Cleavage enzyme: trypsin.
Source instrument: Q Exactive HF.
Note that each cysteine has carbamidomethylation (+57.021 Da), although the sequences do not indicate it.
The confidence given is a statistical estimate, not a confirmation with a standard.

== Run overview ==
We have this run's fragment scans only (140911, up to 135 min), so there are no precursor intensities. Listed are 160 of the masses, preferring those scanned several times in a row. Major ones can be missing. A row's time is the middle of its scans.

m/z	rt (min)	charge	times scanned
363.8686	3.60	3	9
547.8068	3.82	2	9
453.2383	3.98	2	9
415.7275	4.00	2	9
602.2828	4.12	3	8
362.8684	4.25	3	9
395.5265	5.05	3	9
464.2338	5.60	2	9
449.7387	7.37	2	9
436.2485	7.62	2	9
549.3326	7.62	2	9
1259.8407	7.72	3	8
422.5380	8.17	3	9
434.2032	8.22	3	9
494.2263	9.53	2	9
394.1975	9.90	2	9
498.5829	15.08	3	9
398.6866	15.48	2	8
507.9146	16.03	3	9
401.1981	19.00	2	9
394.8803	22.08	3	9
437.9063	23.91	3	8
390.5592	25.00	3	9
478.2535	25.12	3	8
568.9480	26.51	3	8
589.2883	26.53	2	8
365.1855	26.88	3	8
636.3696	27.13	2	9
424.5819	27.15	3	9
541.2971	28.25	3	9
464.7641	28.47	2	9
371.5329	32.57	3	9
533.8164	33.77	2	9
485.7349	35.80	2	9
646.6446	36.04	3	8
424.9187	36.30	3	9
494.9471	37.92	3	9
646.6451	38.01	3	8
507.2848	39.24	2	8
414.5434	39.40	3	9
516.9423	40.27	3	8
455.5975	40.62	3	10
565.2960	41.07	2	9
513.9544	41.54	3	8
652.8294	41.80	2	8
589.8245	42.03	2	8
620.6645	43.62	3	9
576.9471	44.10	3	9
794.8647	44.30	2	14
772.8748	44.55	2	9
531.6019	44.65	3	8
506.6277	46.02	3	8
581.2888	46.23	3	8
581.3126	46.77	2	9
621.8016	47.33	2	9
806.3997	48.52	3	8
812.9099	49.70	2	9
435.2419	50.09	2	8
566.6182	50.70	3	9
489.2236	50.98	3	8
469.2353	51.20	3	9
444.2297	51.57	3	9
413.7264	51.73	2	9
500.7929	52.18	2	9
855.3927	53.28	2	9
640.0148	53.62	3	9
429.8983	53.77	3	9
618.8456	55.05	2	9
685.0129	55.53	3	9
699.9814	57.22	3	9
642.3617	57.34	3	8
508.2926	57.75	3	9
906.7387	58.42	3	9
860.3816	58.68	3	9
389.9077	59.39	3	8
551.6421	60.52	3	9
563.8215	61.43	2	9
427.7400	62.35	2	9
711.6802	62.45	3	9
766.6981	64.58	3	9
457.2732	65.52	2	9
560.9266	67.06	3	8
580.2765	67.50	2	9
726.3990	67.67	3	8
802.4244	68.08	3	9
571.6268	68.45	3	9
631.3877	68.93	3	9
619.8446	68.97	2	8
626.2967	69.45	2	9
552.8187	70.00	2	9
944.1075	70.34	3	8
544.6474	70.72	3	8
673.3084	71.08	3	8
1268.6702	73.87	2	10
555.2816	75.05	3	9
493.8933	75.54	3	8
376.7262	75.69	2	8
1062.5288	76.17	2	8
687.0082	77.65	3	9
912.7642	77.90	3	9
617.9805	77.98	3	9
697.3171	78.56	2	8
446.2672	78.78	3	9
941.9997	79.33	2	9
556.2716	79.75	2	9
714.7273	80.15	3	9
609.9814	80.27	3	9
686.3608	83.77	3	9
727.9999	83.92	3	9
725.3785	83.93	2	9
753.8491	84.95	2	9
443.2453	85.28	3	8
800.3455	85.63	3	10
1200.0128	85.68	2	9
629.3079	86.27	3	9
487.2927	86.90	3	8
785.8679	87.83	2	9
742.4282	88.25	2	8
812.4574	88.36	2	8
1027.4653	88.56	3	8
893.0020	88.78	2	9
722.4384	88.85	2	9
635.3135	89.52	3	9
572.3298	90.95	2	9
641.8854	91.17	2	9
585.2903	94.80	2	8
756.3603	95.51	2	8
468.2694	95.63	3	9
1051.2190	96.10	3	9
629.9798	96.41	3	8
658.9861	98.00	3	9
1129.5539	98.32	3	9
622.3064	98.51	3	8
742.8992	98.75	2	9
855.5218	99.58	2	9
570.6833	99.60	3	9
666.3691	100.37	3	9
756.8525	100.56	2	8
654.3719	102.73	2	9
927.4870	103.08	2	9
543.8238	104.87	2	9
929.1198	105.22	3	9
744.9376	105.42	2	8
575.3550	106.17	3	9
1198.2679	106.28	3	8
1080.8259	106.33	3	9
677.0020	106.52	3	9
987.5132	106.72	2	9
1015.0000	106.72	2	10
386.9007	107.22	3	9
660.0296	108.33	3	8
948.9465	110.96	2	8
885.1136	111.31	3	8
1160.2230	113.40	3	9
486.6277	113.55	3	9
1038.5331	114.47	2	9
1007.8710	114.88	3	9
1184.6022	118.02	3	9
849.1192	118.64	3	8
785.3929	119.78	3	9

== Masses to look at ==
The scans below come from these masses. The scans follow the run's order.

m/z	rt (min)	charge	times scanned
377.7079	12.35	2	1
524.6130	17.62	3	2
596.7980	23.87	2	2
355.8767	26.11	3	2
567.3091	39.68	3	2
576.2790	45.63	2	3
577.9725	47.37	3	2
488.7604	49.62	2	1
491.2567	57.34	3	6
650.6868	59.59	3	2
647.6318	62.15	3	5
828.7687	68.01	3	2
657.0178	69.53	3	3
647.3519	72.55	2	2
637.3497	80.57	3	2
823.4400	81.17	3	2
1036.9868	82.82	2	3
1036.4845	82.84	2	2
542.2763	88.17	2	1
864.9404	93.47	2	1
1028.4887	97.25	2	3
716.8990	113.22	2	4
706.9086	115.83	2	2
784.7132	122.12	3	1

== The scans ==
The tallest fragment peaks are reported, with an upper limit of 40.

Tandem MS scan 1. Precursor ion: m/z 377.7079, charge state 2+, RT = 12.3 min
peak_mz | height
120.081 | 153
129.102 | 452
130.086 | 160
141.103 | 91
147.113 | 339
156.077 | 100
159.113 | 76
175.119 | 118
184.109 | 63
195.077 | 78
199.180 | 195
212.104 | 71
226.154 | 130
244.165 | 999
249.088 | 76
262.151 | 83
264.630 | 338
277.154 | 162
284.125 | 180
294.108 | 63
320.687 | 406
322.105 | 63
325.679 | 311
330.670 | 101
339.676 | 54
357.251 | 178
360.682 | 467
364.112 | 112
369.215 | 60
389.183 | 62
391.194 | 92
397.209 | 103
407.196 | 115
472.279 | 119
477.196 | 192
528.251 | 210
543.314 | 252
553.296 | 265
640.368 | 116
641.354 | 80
Proposed peptides: {"NPADLPK": "secure, 98%"}
Annotated peaks:
129.102 → y1-H2O
130.086 → y1-NH3
147.113 → y1
184.109 → a2
195.077 → b2-NH3
212.104 → b2
226.154 → y2-H2O
244.165 → y2
284.125 → internal PAD
320.687 → y6++
357.251 → y3
397.209 → internal PADL
472.279 → y4
543.314 → y5
640.368 → y6

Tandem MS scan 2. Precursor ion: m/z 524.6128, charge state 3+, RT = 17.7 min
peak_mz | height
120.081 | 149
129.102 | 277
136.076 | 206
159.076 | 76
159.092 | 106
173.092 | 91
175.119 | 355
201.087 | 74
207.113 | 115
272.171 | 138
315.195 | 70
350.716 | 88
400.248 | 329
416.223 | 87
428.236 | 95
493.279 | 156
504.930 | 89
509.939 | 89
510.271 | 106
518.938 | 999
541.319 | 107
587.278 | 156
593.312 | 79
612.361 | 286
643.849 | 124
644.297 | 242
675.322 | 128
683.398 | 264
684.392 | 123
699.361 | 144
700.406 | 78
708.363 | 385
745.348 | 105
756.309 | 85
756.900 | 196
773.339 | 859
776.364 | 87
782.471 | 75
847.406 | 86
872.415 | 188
Proposed peptides: {"RETAEGEVAALNRR": "secure, 99%"}
Annotated peaks:
173.092 → internal TA
175.119 → y1
201.087 → internal AE
315.195 → y5++
350.716 → y6++
400.248 → y7++
428.236 → y3-NH3
493.279 → y9++
518.938 → parent-NH3+++
541.319 → y4-NH3
587.278 → b5
593.312 → y11++
612.361 → y5-NH3
643.849 → y12++
644.297 → b6
683.398 → y6-NH3
699.361 → b13++
708.363 → y13++
745.348 → a7
756.309 → b7-NH3
773.339 → b7
782.471 → y7-NH3
872.415 → b8

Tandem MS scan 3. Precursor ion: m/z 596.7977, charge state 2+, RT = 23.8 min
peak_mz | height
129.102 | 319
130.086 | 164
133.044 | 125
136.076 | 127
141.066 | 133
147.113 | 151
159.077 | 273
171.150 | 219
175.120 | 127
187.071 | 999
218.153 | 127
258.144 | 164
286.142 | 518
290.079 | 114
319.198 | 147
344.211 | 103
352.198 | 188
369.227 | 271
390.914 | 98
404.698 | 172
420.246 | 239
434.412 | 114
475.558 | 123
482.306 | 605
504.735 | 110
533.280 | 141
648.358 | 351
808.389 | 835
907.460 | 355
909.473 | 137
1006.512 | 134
Proposed peptides: {"GEVVCEVTTAK": "secure, 99%"}
Annotated peaks:
129.102 → y1-H2O
130.086 → y1-NH3
133.044 → Imm-C(cam)
147.113 → y1
159.077 → a2
187.071 → b2
218.153 → y2
258.144 → a3
286.142 → b3
290.079 → internal CE
319.198 → y3
404.698 → y7++
420.246 → y4
648.358 → y6
808.389 → y7
907.460 → y8

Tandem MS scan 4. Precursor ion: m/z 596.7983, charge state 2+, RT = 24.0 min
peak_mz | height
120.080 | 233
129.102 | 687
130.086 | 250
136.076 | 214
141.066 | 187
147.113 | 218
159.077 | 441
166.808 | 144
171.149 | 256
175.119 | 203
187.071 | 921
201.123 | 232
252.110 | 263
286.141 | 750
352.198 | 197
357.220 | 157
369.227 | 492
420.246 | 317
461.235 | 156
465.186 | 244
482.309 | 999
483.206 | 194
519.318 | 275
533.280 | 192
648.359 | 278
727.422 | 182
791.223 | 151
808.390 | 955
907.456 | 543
Same precursor as scan 3 and at about the same time. Recurring here: scan 3's b2, b3, y1, y4, y6, y7 and y8.
Proposed peptides: {"GEVVCEVTTAK": "secure, 99%"}
Annotated peaks:
129.102 → y1-H2O
130.086 → y1-NH3
147.113 → y1
159.077 → a2
187.071 → b2
201.123 → y2-NH3
286.141 → b3
420.246 → y4
519.318 → y5
648.359 → y6
808.390 → y7
907.456 → y8

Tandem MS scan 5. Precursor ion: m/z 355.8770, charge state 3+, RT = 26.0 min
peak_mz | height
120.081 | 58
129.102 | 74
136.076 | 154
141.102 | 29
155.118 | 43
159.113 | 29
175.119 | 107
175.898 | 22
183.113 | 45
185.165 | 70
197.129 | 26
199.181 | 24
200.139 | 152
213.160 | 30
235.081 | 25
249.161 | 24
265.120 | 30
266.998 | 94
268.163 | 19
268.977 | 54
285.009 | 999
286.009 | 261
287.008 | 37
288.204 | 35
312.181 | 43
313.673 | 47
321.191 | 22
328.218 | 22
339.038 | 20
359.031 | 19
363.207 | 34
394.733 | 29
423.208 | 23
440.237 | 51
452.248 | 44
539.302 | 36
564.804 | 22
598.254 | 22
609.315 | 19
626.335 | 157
Proposed peptides: {"NLLVSVQHR": "secure, 99%"}
Annotated peaks:
175.119 → y1
200.139 → a2
312.181 → y2
313.673 → y5++
363.207 → y6++
423.208 → y3-NH3
440.237 → y3
539.302 → y4
609.315 → y5-NH3
626.335 → y5

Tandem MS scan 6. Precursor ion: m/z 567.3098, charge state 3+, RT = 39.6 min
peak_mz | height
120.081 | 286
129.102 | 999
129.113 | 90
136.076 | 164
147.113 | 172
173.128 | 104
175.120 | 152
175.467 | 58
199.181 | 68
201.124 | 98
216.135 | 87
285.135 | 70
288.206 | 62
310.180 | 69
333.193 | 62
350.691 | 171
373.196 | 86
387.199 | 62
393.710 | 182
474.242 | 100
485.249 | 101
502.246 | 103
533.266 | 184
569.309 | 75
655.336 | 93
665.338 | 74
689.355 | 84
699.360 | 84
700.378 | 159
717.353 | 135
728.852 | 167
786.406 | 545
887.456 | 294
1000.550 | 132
Proposed peptides: {"SKSLFHITPGSEQIR": "secure, 99%"}
Annotated peaks:
120.081 → Imm-F
129.113 → Imm-R
173.128 → internal SL-CO
175.120 → y1
201.124 → internal SL
216.135 → b2
285.135 → internal FH
288.206 → y2
350.691 → b6++
393.710 → y7++
485.249 → internal SLFH
569.309 → y10++
689.355 → y6
700.378 → b6
786.406 → y7
887.456 → y8
1000.550 → y9

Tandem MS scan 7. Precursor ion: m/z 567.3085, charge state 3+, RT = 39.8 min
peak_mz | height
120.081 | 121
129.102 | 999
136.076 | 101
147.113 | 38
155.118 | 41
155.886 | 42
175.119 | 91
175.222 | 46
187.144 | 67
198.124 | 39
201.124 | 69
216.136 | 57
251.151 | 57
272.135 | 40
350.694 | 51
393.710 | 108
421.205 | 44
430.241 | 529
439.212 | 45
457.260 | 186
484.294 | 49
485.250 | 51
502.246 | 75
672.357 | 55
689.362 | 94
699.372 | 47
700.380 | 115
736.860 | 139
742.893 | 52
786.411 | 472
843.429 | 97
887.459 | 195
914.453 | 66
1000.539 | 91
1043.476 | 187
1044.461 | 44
Same precursor as scan 6 and at about the same time. Shared peaks include scan 6's b6, b6++, y1, y6, y7, y7++, y8 and y9.
Proposed peptides: {"SKSLFHITPGSEQIR": "secure, 99%"}
Annotated peaks:
120.081 → Imm-F
175.119 → y1
198.124 → b2-H2O
216.136 → b2
350.694 → b6++
393.710 → y7++
485.250 → internal SLFH
689.362 → y6
699.372 → y12++
700.380 → b6
742.893 → y13++
786.411 → y7
887.459 → y8
1000.539 → y9

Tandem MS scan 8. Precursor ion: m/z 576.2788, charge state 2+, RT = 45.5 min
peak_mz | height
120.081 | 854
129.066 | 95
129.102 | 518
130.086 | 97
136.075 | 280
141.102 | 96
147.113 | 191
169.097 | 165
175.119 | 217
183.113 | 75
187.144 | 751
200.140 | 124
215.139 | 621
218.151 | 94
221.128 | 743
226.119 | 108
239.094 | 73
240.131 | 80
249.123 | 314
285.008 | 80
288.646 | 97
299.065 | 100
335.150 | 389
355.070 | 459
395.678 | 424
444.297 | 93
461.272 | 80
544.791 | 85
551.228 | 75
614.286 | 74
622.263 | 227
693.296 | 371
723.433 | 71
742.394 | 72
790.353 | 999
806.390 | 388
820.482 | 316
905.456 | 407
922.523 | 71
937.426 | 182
Proposed peptides: {"TIFPAATDCR": "secure, 99%"}
Annotated peaks:
120.081 → Imm-F
141.102 → internal PA-CO
169.097 → internal PA
175.119 → y1
187.144 → a2
215.139 → b2
335.150 → y2
395.678 → y7++
551.228 → y4
622.263 → y5
693.296 → y6
790.353 → y7
937.426 → y8

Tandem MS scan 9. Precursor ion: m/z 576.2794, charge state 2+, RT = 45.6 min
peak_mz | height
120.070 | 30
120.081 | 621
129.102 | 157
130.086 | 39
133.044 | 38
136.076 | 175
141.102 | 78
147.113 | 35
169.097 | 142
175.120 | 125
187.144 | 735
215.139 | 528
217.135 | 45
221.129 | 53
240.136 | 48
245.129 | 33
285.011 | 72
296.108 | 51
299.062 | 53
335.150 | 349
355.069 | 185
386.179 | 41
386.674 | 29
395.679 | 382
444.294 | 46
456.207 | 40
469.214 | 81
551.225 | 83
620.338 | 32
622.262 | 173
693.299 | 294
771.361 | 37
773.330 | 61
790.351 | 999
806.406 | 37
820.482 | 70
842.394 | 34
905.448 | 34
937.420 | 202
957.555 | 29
The same precursor as scan 8 and at about the same time. Recurring here: scan 8's y1, y2, y4, y5, y6, y7, y7++ and y8.
Proposed peptides: {"TIFPAATDCR": "secure, 99%"}
Annotated peaks:
120.081 → Imm-F
133.044 → Imm-C(cam)
141.102 → internal PA-CO
169.097 → internal PA
175.120 → y1
187.144 → a2
215.139 → b2
217.135 → internal FP-CO
240.136 → internal PAA
245.129 → internal FP
335.150 → y2
386.674 → y7-H2O++
395.679 → y7++
456.207 → internal PAATD
469.214 → y8++
551.225 → y4
622.262 → y5
693.299 → y6
773.330 → y7-NH3
790.351 → y7
937.420 → y8

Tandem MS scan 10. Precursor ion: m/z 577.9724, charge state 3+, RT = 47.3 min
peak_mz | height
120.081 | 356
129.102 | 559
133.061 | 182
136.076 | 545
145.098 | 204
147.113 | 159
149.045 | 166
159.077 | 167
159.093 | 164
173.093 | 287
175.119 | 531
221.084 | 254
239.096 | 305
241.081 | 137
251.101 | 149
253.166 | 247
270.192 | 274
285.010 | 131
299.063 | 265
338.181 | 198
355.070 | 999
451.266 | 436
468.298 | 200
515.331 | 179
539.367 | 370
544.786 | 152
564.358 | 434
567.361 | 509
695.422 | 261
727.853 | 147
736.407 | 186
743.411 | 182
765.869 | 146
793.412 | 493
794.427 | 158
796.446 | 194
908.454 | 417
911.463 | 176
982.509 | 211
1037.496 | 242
Proposed peptides: {"IRPTVQEDGGDILYR": "secure, 99%"}
Annotated peaks:
136.076 → Imm-Y
175.119 → y1
253.166 → b2-NH3
270.192 → b2
338.181 → y2
451.266 → y3
468.298 → b4
539.367 → a5
564.358 → y4
567.361 → b5
695.422 → b6
736.407 → y6
793.412 → y7
908.454 → y8
1037.496 → y9

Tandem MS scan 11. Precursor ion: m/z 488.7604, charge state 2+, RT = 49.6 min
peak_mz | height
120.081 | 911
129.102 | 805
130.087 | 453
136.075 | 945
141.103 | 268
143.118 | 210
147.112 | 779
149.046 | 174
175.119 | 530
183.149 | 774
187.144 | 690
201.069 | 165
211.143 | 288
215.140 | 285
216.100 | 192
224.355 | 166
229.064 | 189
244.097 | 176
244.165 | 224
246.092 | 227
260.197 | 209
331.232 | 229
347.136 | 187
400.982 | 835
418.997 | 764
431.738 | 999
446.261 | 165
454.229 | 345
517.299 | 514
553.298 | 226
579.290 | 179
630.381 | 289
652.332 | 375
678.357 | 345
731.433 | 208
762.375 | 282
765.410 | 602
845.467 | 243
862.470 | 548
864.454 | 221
Proposed peptides: {"MNTLADALK": "secure, 99%"}
Annotated peaks:
129.102 → y1-H2O
130.087 → y1-NH3
147.112 → y1
229.064 → b2-NH3
246.092 → b2
260.197 → y2
331.232 → y3
347.136 → b3
446.261 → y4
517.299 → y5
630.381 → y6
731.433 → y7
845.467 → y8

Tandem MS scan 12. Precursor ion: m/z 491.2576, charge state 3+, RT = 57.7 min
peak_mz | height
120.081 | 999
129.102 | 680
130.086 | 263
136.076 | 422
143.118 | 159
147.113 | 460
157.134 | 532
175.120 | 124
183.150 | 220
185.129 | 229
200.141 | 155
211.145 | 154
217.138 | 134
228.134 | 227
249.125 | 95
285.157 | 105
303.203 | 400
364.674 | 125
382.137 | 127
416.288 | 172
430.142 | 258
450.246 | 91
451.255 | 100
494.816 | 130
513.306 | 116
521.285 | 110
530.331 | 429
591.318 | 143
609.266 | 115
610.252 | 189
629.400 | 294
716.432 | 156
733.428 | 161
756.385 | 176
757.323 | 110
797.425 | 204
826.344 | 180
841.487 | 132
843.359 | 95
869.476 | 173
Proposed peptides: no confident match

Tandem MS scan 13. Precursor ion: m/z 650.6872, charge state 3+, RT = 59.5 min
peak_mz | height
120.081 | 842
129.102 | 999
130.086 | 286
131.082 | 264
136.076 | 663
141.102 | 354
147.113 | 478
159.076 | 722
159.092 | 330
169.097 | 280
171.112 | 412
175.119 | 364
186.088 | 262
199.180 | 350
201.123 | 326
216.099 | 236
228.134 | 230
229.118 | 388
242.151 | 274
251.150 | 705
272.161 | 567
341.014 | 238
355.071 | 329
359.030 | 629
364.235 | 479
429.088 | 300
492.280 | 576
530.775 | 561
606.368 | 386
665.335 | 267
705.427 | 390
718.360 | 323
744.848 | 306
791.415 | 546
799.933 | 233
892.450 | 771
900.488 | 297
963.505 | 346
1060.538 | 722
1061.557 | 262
Proposed peptides: {"LHVIE(+14.02)VGQPATGNQPFTK": "uncertain, 45%"}
Annotated peaks:
120.081 → Imm-F
129.102 → y1-H2O
130.086 → y1-NH3
147.113 → y1
251.150 → b2
492.280 → y4
530.775 → y10++
606.368 → b5
705.427 → b6
791.415 → y7
892.450 → y8
963.505 → y9
1060.538 → y10

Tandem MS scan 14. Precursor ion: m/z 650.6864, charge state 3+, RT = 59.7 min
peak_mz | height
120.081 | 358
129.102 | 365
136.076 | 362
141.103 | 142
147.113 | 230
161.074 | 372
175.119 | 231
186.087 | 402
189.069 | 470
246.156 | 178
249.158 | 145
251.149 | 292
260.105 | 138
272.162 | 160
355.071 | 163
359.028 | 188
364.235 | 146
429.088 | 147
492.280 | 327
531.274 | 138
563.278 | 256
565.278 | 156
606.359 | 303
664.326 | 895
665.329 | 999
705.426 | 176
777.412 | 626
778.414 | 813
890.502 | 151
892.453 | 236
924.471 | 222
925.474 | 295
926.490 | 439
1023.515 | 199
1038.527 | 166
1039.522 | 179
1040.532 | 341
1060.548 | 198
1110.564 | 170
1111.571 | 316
Proposed peptides: {"LHVIE(+14.02)VGQPATGNQPFTK": "outside chance, 30%"}
Annotated peaks:
120.081 → Imm-F
129.102 → y1-H2O
147.113 → y1
251.149 → b2
492.280 → y4
606.359 → b5
664.326 → y13-NH3++
705.426 → b6
778.414 → b15++
890.502 → b8
892.453 → y8
1060.548 → y10

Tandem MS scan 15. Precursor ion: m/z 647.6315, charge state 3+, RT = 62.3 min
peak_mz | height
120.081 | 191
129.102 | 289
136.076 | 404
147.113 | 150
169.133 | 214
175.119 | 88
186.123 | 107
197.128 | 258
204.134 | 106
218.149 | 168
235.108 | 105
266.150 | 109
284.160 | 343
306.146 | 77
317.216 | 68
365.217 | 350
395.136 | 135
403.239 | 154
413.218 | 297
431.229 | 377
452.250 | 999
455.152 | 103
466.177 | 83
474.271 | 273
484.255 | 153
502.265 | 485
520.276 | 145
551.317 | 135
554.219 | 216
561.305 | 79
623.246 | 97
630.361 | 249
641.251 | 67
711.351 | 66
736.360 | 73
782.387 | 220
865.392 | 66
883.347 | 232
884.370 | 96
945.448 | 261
Proposed peptides: {"DHSDVSNQLYACYAIGK": "secure, 99%"}
Annotated peaks:
129.102 → y1-H2O
136.076 → Imm-Y
147.113 → y1
186.123 → y2-H2O
204.134 → y2
317.216 → y3
395.136 → internal YAC
455.152 → b4
466.177 → internal ACYA
551.317 → y5
554.219 → b5
623.246 → b6-H2O
641.251 → b6
711.351 → y6
782.387 → y7
883.347 → b8
945.448 → y8

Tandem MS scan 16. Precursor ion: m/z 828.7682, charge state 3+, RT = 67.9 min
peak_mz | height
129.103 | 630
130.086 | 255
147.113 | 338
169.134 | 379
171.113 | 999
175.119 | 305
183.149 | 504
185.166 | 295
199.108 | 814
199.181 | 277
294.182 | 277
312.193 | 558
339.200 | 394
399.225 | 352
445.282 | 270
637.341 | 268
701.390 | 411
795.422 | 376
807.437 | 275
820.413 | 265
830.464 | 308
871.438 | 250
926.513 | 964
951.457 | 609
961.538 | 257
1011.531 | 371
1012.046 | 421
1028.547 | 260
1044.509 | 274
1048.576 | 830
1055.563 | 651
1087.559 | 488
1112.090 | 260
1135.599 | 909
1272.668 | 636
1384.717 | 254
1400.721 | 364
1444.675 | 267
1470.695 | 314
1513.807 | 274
Proposed peptides: {"VPLSSM(+15.99)PVAAIQHSSFLQQAQVK as its M+2 isotope": "favoured, 80%", "VP(+15.99)LSSMPVAAIQHSSFLQQAQVK as its M+2 isotope": "outside chance, 5%"}
Annotated peaks under the best match:
129.103 → y1-H2O
130.086 → y1-NH3
147.113 → y1
169.134 → a2
339.200 → internal PVAA
399.225 → y7-NH3++
445.282 → y4
701.390 → y6
926.513 → y17++
961.538 → y8
1048.576 → y9
1135.599 → y10
1272.668 → y11
1400.721 → y12
1513.807 → y13

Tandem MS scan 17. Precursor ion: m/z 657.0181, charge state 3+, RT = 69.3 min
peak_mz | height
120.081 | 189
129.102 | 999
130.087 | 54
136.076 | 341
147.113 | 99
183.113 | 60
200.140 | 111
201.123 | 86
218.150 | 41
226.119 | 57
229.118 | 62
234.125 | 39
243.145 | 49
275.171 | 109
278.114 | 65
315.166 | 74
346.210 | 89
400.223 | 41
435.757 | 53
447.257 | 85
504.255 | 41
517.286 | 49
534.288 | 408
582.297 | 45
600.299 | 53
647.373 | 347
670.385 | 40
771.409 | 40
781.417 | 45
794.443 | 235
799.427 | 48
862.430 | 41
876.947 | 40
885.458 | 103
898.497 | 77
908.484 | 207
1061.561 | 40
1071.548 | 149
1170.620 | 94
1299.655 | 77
Proposed peptides: none found

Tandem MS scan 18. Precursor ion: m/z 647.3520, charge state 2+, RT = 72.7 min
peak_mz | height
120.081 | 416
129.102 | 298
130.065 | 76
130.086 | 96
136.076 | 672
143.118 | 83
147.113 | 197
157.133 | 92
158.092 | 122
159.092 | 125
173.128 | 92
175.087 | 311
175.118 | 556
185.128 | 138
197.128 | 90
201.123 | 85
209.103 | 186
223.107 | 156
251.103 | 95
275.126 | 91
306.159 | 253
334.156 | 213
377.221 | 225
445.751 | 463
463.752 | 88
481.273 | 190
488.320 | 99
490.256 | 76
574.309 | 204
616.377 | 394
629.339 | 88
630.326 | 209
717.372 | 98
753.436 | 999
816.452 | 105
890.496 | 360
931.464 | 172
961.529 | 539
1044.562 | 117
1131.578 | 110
Proposed peptides: no reliable match

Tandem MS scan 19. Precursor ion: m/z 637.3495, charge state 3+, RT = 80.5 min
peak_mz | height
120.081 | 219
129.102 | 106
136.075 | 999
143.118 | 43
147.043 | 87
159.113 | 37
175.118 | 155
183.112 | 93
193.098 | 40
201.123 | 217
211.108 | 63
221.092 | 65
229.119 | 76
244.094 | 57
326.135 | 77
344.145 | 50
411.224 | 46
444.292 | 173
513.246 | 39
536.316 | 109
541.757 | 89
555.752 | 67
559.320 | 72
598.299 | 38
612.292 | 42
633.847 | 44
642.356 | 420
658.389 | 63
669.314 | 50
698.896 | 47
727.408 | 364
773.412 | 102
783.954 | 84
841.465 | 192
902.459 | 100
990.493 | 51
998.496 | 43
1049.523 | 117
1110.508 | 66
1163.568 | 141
Proposed peptides: {"EVDIGIPDQTGRLEVLR": "probable, 90%"}
Annotated peaks:
175.118 → y1
201.123 → a2
211.108 → b2-H2O
229.119 → b2
326.135 → b3-H2O
344.145 → b3
536.316 → y9++
633.847 → y11-NH3++
642.356 → y11++
698.896 → y12++
727.408 → y13++
783.954 → y14++
841.465 → y15++

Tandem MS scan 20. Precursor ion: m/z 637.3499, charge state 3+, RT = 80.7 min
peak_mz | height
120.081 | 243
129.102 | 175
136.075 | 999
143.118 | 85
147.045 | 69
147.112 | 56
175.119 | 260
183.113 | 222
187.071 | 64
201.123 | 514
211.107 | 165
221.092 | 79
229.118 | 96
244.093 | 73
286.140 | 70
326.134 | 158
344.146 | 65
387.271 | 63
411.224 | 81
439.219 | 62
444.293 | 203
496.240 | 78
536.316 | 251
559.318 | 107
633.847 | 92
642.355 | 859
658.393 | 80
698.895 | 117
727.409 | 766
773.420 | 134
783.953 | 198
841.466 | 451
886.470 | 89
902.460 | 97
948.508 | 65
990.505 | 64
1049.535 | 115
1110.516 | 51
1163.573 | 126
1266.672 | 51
The same precursor as scan 19 and at about the same time. Recurring here: that scan's b3, y1, y9++, y11++, y12++, y13++, y14++ and y15++.
Proposed peptides: {"EVDIGIPDQTGRLEVLR": "secure, 99%"}
Annotated peaks:
175.119 → y1
201.123 → a2
211.107 → b2-H2O
229.118 → b2
244.093 → internal DQ
286.140 → internal DIG
326.134 → b3-H2O
344.146 → b3
387.271 → y3
439.219 → b4-H2O
496.240 → b5-H2O
536.316 → y9++
633.847 → y11-NH3++
642.355 → y11++
698.895 → y12++
727.409 → y13++
783.953 → y14++
841.466 → y15++
1266.672 → y11-NH3

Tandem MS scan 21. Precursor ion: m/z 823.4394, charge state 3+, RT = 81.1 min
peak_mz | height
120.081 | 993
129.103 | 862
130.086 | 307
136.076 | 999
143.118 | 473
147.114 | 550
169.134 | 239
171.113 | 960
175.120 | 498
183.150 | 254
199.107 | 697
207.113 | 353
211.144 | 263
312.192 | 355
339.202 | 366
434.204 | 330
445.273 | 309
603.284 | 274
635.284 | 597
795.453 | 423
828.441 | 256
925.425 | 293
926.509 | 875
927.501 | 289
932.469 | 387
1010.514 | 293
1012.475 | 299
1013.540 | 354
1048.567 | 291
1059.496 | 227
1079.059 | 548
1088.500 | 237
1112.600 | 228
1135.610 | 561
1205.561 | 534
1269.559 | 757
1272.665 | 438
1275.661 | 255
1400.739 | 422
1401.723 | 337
Proposed peptides: {"VPLSSMPVAAIQHSSFLQQAQVK as its M+2 isotope": "probable, 90%"}
Annotated peaks:
120.081 → Imm-F
129.103 → y1-H2O
130.086 → y1-NH3
147.114 → y1
169.134 → a2
339.202 → internal PVAA
445.273 → y4
828.441 → y15++
926.509 → y17++
1048.567 → y9
1079.059 → y20++
1135.610 → y10
1272.665 → y11
1400.739 → y12
1401.723 → b14-NH3

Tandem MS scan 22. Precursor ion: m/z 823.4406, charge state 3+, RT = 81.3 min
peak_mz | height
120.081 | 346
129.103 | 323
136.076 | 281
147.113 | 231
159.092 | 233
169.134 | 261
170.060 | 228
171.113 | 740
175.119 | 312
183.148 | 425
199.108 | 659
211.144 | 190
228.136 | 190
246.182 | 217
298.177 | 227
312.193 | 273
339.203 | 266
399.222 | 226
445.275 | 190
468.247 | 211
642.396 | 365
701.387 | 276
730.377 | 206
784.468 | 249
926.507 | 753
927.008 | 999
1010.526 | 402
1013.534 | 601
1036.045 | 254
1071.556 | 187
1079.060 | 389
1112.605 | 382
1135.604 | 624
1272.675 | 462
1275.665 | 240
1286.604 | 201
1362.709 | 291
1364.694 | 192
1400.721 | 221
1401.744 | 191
Proposed peptides: {"VPLSSMPVAAIQHSSFLQQAQVK as its M+2 isotope": "probable, 85%", "VPLSSMPVAAIQ(+0.98)HSSFLQQAQVK as its M+1 isotope": "outside chance, 5%"}
Annotated peaks under the best match:
120.081 → Imm-F
129.103 → y1-H2O
147.113 → y1
169.134 → a2
246.182 → y2
298.177 → internal PLS
339.203 → internal PVAA
399.222 → y7-NH3++
445.275 → y4
701.387 → y6
926.507 → y17++
927.008 → y17++ isotope
1079.060 → y20++
1135.604 → y10
1272.675 → y11
1400.721 → y12
1401.744 → b14-NH3

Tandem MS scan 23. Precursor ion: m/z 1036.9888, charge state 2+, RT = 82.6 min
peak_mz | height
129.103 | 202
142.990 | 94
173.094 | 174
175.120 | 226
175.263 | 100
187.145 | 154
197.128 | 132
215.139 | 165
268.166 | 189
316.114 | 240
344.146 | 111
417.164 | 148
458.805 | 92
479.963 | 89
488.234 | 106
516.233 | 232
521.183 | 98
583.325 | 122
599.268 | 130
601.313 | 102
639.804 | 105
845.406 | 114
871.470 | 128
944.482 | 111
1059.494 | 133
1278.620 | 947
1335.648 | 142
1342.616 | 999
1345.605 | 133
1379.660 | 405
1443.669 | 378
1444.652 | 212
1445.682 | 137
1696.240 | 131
Proposed peptides: {"ITAEDVTPADDAQYM(+15.99)FLR as its M+1 isotope": "probable, 90%"}
Annotated peaks:
175.120 → y1
187.145 → a2
197.128 → b2-H2O
215.139 → b2
268.166 → b3-H2O
316.114 → internal AED
344.146 → internal EDV
417.164 → internal TAED
944.482 → y7
1059.494 → y8
1278.620 → y11-CH4SO
1342.616 → y11
1379.660 → y12-CH4SO
1443.669 → y12

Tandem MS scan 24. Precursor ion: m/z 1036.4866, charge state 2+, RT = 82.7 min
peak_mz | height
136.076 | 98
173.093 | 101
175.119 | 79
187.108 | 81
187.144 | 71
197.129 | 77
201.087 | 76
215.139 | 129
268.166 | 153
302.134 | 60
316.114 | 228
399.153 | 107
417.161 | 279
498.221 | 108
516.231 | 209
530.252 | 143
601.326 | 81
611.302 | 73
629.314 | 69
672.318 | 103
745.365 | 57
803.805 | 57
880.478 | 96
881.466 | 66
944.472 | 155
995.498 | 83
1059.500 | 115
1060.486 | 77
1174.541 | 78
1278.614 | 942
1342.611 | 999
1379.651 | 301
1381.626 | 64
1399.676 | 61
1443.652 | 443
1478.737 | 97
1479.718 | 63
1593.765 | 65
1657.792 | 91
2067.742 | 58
Proposed peptides: {"ITAEDVTPADDAQYM(+15.99)FLR": "secure, 99%"}
Annotated peaks:
136.076 → Imm-Y
173.093 → internal TA
175.119 → y1
187.144 → a2
197.129 → b2-H2O
201.087 → internal AE
215.139 → b2
268.166 → b3-H2O
302.134 → internal TAE
316.114 → internal AED
399.153 → internal PADD
417.161 → internal TAED
530.252 → b5
611.302 → b6-H2O
629.314 → b6
745.365 → y5
944.472 → y7
995.498 → y8-CH4SO
1059.500 → y8
1174.541 → y9
1278.614 → y11-CH4SO
1342.611 → y11
1443.652 → y12
1478.737 → y13-CH4SO
1593.765 → y14-CH4SO

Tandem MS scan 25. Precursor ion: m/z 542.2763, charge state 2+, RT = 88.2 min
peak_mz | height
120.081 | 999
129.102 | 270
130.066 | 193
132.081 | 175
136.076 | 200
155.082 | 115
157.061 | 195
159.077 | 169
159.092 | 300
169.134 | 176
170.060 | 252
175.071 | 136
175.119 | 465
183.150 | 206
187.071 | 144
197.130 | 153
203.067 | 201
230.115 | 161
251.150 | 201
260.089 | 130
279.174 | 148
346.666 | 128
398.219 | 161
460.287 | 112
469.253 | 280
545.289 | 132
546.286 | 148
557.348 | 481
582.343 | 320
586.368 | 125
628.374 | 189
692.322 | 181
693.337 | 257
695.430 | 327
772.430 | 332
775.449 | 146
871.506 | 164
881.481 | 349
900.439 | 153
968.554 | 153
Proposed peptides: {"SDGELLFFR": "secure, 99%"}
Annotated peaks:
120.081 → Imm-F
175.071 → a2
175.119 → y1
203.067 → b2
260.089 → b3
469.253 → y3
582.343 → y4
695.430 → y5
881.481 → y7
Probably mixed in: LHFFM(+15.99)PGFAPLTAR [z=3] - b2 251.150, b3 398.219, y4 460.287, b4 545.289, b5 692.322, y7 775.449

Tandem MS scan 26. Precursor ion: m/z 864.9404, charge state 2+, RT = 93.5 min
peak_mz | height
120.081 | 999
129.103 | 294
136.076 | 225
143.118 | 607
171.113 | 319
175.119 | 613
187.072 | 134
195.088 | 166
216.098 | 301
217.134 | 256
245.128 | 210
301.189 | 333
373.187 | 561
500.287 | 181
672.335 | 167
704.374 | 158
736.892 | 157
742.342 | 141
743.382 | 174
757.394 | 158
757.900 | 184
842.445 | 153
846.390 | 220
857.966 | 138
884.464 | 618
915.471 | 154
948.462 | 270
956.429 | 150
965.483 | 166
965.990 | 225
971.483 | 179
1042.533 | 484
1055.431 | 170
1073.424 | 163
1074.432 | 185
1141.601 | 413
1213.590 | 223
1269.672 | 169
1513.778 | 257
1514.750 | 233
Proposed peptides: {"SQPFQVAEVFTGHPGK": "secure, 99%"}
Annotated peaks:
120.081 → Imm-F
129.103 → y1-H2O
216.098 → b2
301.189 → y3
373.187 → internal QPF
672.335 → internal PFQVAE
743.382 → y7
757.394 → y14++
757.900 → y14++ isotope
842.445 → y8
971.483 → y9
1042.533 → y10
1141.601 → y11
1269.672 → y12
1513.778 → y14

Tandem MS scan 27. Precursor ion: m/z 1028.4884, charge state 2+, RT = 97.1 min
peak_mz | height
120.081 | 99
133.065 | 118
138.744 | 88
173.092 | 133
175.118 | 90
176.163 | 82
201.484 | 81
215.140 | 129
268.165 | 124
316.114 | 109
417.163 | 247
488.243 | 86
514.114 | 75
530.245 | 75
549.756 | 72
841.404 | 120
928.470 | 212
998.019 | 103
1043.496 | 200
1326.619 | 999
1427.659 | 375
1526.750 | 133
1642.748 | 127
Against scan 24, the neutral mass is about 16.00 Da lighter. Recurring here: scan 24's b2, b5 and y1. Moved by the same mass: that scan's y7 to 928.470, y8 to 1043.496, y11 to 1326.619, y12 to 1427.659.
Proposed peptides: {"ITAEDVTPADDAQYMFLR": "probable, 90%"}
Annotated peaks:
120.081 → Imm-F
173.092 → internal TA
175.118 → y1
215.140 → b2
268.165 → b3-H2O
316.114 → internal AED
417.163 → internal TAED
530.245 → b5
928.470 → y7
1043.496 → y8
1326.619 → y11
1427.659 → y12
1526.750 → y13

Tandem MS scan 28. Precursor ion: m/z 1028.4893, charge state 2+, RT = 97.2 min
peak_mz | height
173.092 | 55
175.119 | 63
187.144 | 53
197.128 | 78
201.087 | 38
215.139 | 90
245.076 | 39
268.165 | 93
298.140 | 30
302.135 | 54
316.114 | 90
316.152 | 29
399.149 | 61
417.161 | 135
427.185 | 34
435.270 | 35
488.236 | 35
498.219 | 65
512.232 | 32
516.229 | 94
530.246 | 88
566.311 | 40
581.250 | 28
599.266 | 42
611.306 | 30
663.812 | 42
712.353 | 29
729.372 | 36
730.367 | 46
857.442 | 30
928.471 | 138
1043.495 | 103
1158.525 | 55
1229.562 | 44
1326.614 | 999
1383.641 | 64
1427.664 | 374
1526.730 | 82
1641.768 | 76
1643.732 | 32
The same precursor as scan 27 and at about the same time. Recurring here: that scan's b2, b5, y1, y7, y8, y11, y12 and y13.
Proposed peptides: {"ITAEDVTPADDAQYMFLR": "secure, 99%"}
Annotated peaks:
173.092 → internal TA
175.119 → y1
187.144 → a2
197.128 → b2-H2O
201.087 → internal AE
215.139 → b2
245.076 → internal ED
268.165 → b3-H2O
298.140 → internal DVT-H2O
302.135 → internal TAE
316.114 → internal AED
316.152 → internal DVT
399.149 → internal PADD
417.161 → internal TAED
435.270 → y3
512.232 → b5-H2O
530.246 → b5
566.311 → y4
611.306 → b6-H2O
663.812 → y11++
712.353 → b7-H2O
729.372 → y5
730.367 → b7
928.471 → y7
1043.495 → y8
1158.525 → y9
1229.562 → y10
1326.614 → y11
1427.664 → y12
1526.730 → y13
1641.768 → y14

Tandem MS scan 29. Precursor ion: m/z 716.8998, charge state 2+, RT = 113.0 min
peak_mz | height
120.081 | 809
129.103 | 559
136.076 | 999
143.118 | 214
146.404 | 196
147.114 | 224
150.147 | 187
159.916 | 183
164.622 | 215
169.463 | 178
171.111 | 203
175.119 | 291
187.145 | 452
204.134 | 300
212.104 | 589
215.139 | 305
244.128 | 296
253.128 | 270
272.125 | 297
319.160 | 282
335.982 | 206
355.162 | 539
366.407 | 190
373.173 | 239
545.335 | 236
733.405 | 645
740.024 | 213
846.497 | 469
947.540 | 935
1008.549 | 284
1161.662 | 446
Proposed peptides: {"DGVTLTLSTLIDGK": "secure, 99%"}
Annotated peaks:
129.103 → y1-H2O
147.114 → y1
187.145 → internal TL-CO
204.134 → y2
215.139 → internal TL
244.128 → a3
272.125 → b3
319.160 → y3
355.162 → b4-H2O
373.173 → b4
545.335 → y5
733.405 → y7
846.497 → y8
947.540 → y9
1161.662 → y11

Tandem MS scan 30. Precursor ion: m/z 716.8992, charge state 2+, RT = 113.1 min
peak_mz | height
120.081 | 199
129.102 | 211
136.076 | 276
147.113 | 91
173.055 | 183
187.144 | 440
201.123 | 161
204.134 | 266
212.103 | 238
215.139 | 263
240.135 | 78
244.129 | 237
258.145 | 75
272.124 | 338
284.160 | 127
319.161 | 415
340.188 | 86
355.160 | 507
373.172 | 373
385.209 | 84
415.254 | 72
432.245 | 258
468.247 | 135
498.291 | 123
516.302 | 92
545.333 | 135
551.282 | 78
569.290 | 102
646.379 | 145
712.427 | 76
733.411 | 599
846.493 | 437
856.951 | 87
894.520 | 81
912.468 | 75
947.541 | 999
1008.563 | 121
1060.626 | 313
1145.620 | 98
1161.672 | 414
Same precursor as scan 29 and at about the same time. Shared peaks include scan 29's y1, y2, y3, y5, y7, y8, y9 and y11.
Proposed peptides: {"DGVTLTLSTLIDGK": "secure, 99%"}
Annotated peaks:
129.102 → y1-H2O
147.113 → y1
173.055 → b2
187.144 → internal TL-CO
201.123 → internal VT
204.134 → y2
215.139 → internal TL
240.135 → internal GVT-H2O
244.129 → a3
258.145 → internal GVT
272.124 → b3
319.161 → y3
355.160 → b4-H2O
373.172 → b4
415.254 → internal VTLT
432.245 → y4
468.247 → b5-H2O
545.333 → y5
569.290 → b6-H2O
646.379 → y6
733.411 → y7
846.493 → y8
947.541 → y9
1060.626 → y10
1161.672 → y11

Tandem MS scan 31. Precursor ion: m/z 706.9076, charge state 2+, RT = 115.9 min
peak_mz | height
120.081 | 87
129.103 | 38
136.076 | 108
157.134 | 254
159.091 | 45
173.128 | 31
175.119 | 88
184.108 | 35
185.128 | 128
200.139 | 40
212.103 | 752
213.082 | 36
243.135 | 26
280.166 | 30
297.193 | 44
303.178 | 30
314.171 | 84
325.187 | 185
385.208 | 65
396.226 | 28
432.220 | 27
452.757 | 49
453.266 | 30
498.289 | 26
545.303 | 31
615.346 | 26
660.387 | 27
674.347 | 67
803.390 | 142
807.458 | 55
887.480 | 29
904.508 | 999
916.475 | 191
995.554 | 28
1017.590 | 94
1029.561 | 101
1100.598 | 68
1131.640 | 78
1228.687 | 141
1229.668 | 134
Proposed peptides: {"AIPNIPFQMLLR": "secure, 99%"}
Annotated peaks:
120.081 → Imm-F
157.134 → a2
175.119 → y1
184.108 → internal PN-CO
185.128 → b2
212.103 → internal PN
325.187 → internal IPN
396.226 → b4
452.757 → y7++
660.387 → y5
807.458 → y6
887.480 → y7-NH3
904.508 → y7
1017.590 → y8
1131.640 → y9
1228.687 → y10

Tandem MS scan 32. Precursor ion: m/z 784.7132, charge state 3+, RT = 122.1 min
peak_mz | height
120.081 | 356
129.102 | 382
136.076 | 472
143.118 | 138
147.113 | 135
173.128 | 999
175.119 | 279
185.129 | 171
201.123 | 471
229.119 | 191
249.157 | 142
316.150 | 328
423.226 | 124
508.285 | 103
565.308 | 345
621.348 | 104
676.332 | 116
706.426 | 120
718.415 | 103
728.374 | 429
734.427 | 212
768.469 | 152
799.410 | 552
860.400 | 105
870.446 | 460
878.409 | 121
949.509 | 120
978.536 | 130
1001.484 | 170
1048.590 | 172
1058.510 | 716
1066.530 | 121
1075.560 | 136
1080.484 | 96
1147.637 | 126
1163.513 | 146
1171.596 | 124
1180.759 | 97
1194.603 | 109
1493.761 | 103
Proposed peptides: {"LAACFLDSMATLGMAAYGYGIR": "secure, 99%"}
Annotated peaks:
120.081 → Imm-F
136.076 → Imm-Y
175.119 → y1
185.129 → b2
201.123 → internal LD-CO
229.119 → internal LD
316.150 → internal LDS
508.285 → y4
565.308 → y5
728.374 → y6
799.410 → y7
860.400 → b8-H2O
870.446 → y8
878.409 → b8
1001.484 → y9
1058.510 → y10
1080.484 → b10
1163.513 → b11-H2O
1171.596 → y11

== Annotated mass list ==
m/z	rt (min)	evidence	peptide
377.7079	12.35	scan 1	NPADLPK
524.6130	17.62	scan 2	RETAEGEVAALNRR
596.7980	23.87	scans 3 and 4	GEVVCEVTTAK
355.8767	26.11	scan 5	NLLVSVQHR
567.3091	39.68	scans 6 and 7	SKSLFHITPGSEQIR
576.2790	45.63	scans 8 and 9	TIFPAATDCR
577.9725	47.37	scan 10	IRPTVQEDGGDILYR
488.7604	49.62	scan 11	MNTLADALK
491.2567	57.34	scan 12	unknown
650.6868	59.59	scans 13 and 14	LHVIE(+14.02)VGQPATGNQPFTK (only a guess)
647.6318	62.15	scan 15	DHSDVSNQLYACYAIGK
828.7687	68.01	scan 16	VPLSSM(+15.99)PVAAIQHSSFLQQAQVK as its M+2 isotope (site uncertain)
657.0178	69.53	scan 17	unknown
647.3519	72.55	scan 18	unknown
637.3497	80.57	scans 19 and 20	EVDIGIPDQTGRLEVLR
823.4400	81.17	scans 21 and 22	VPLSSMPVAAIQHSSFLQQAQVK as its M+2 isotope
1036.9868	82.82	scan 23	ITAEDVTPADDAQYM(+15.99)FLR as its M+1 isotope
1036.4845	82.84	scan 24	ITAEDVTPADDAQYM(+15.99)FLR
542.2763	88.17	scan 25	SDGELLFFR
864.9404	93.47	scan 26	SQPFQVAEVFTGHPGK
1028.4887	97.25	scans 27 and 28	ITAEDVTPADDAQYMFLR
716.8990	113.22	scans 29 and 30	DGVTLTLSTLIDGK
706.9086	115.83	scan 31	AIPNIPFQMLLR
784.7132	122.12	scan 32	LAACFLDSMATLGMAAYGYGIR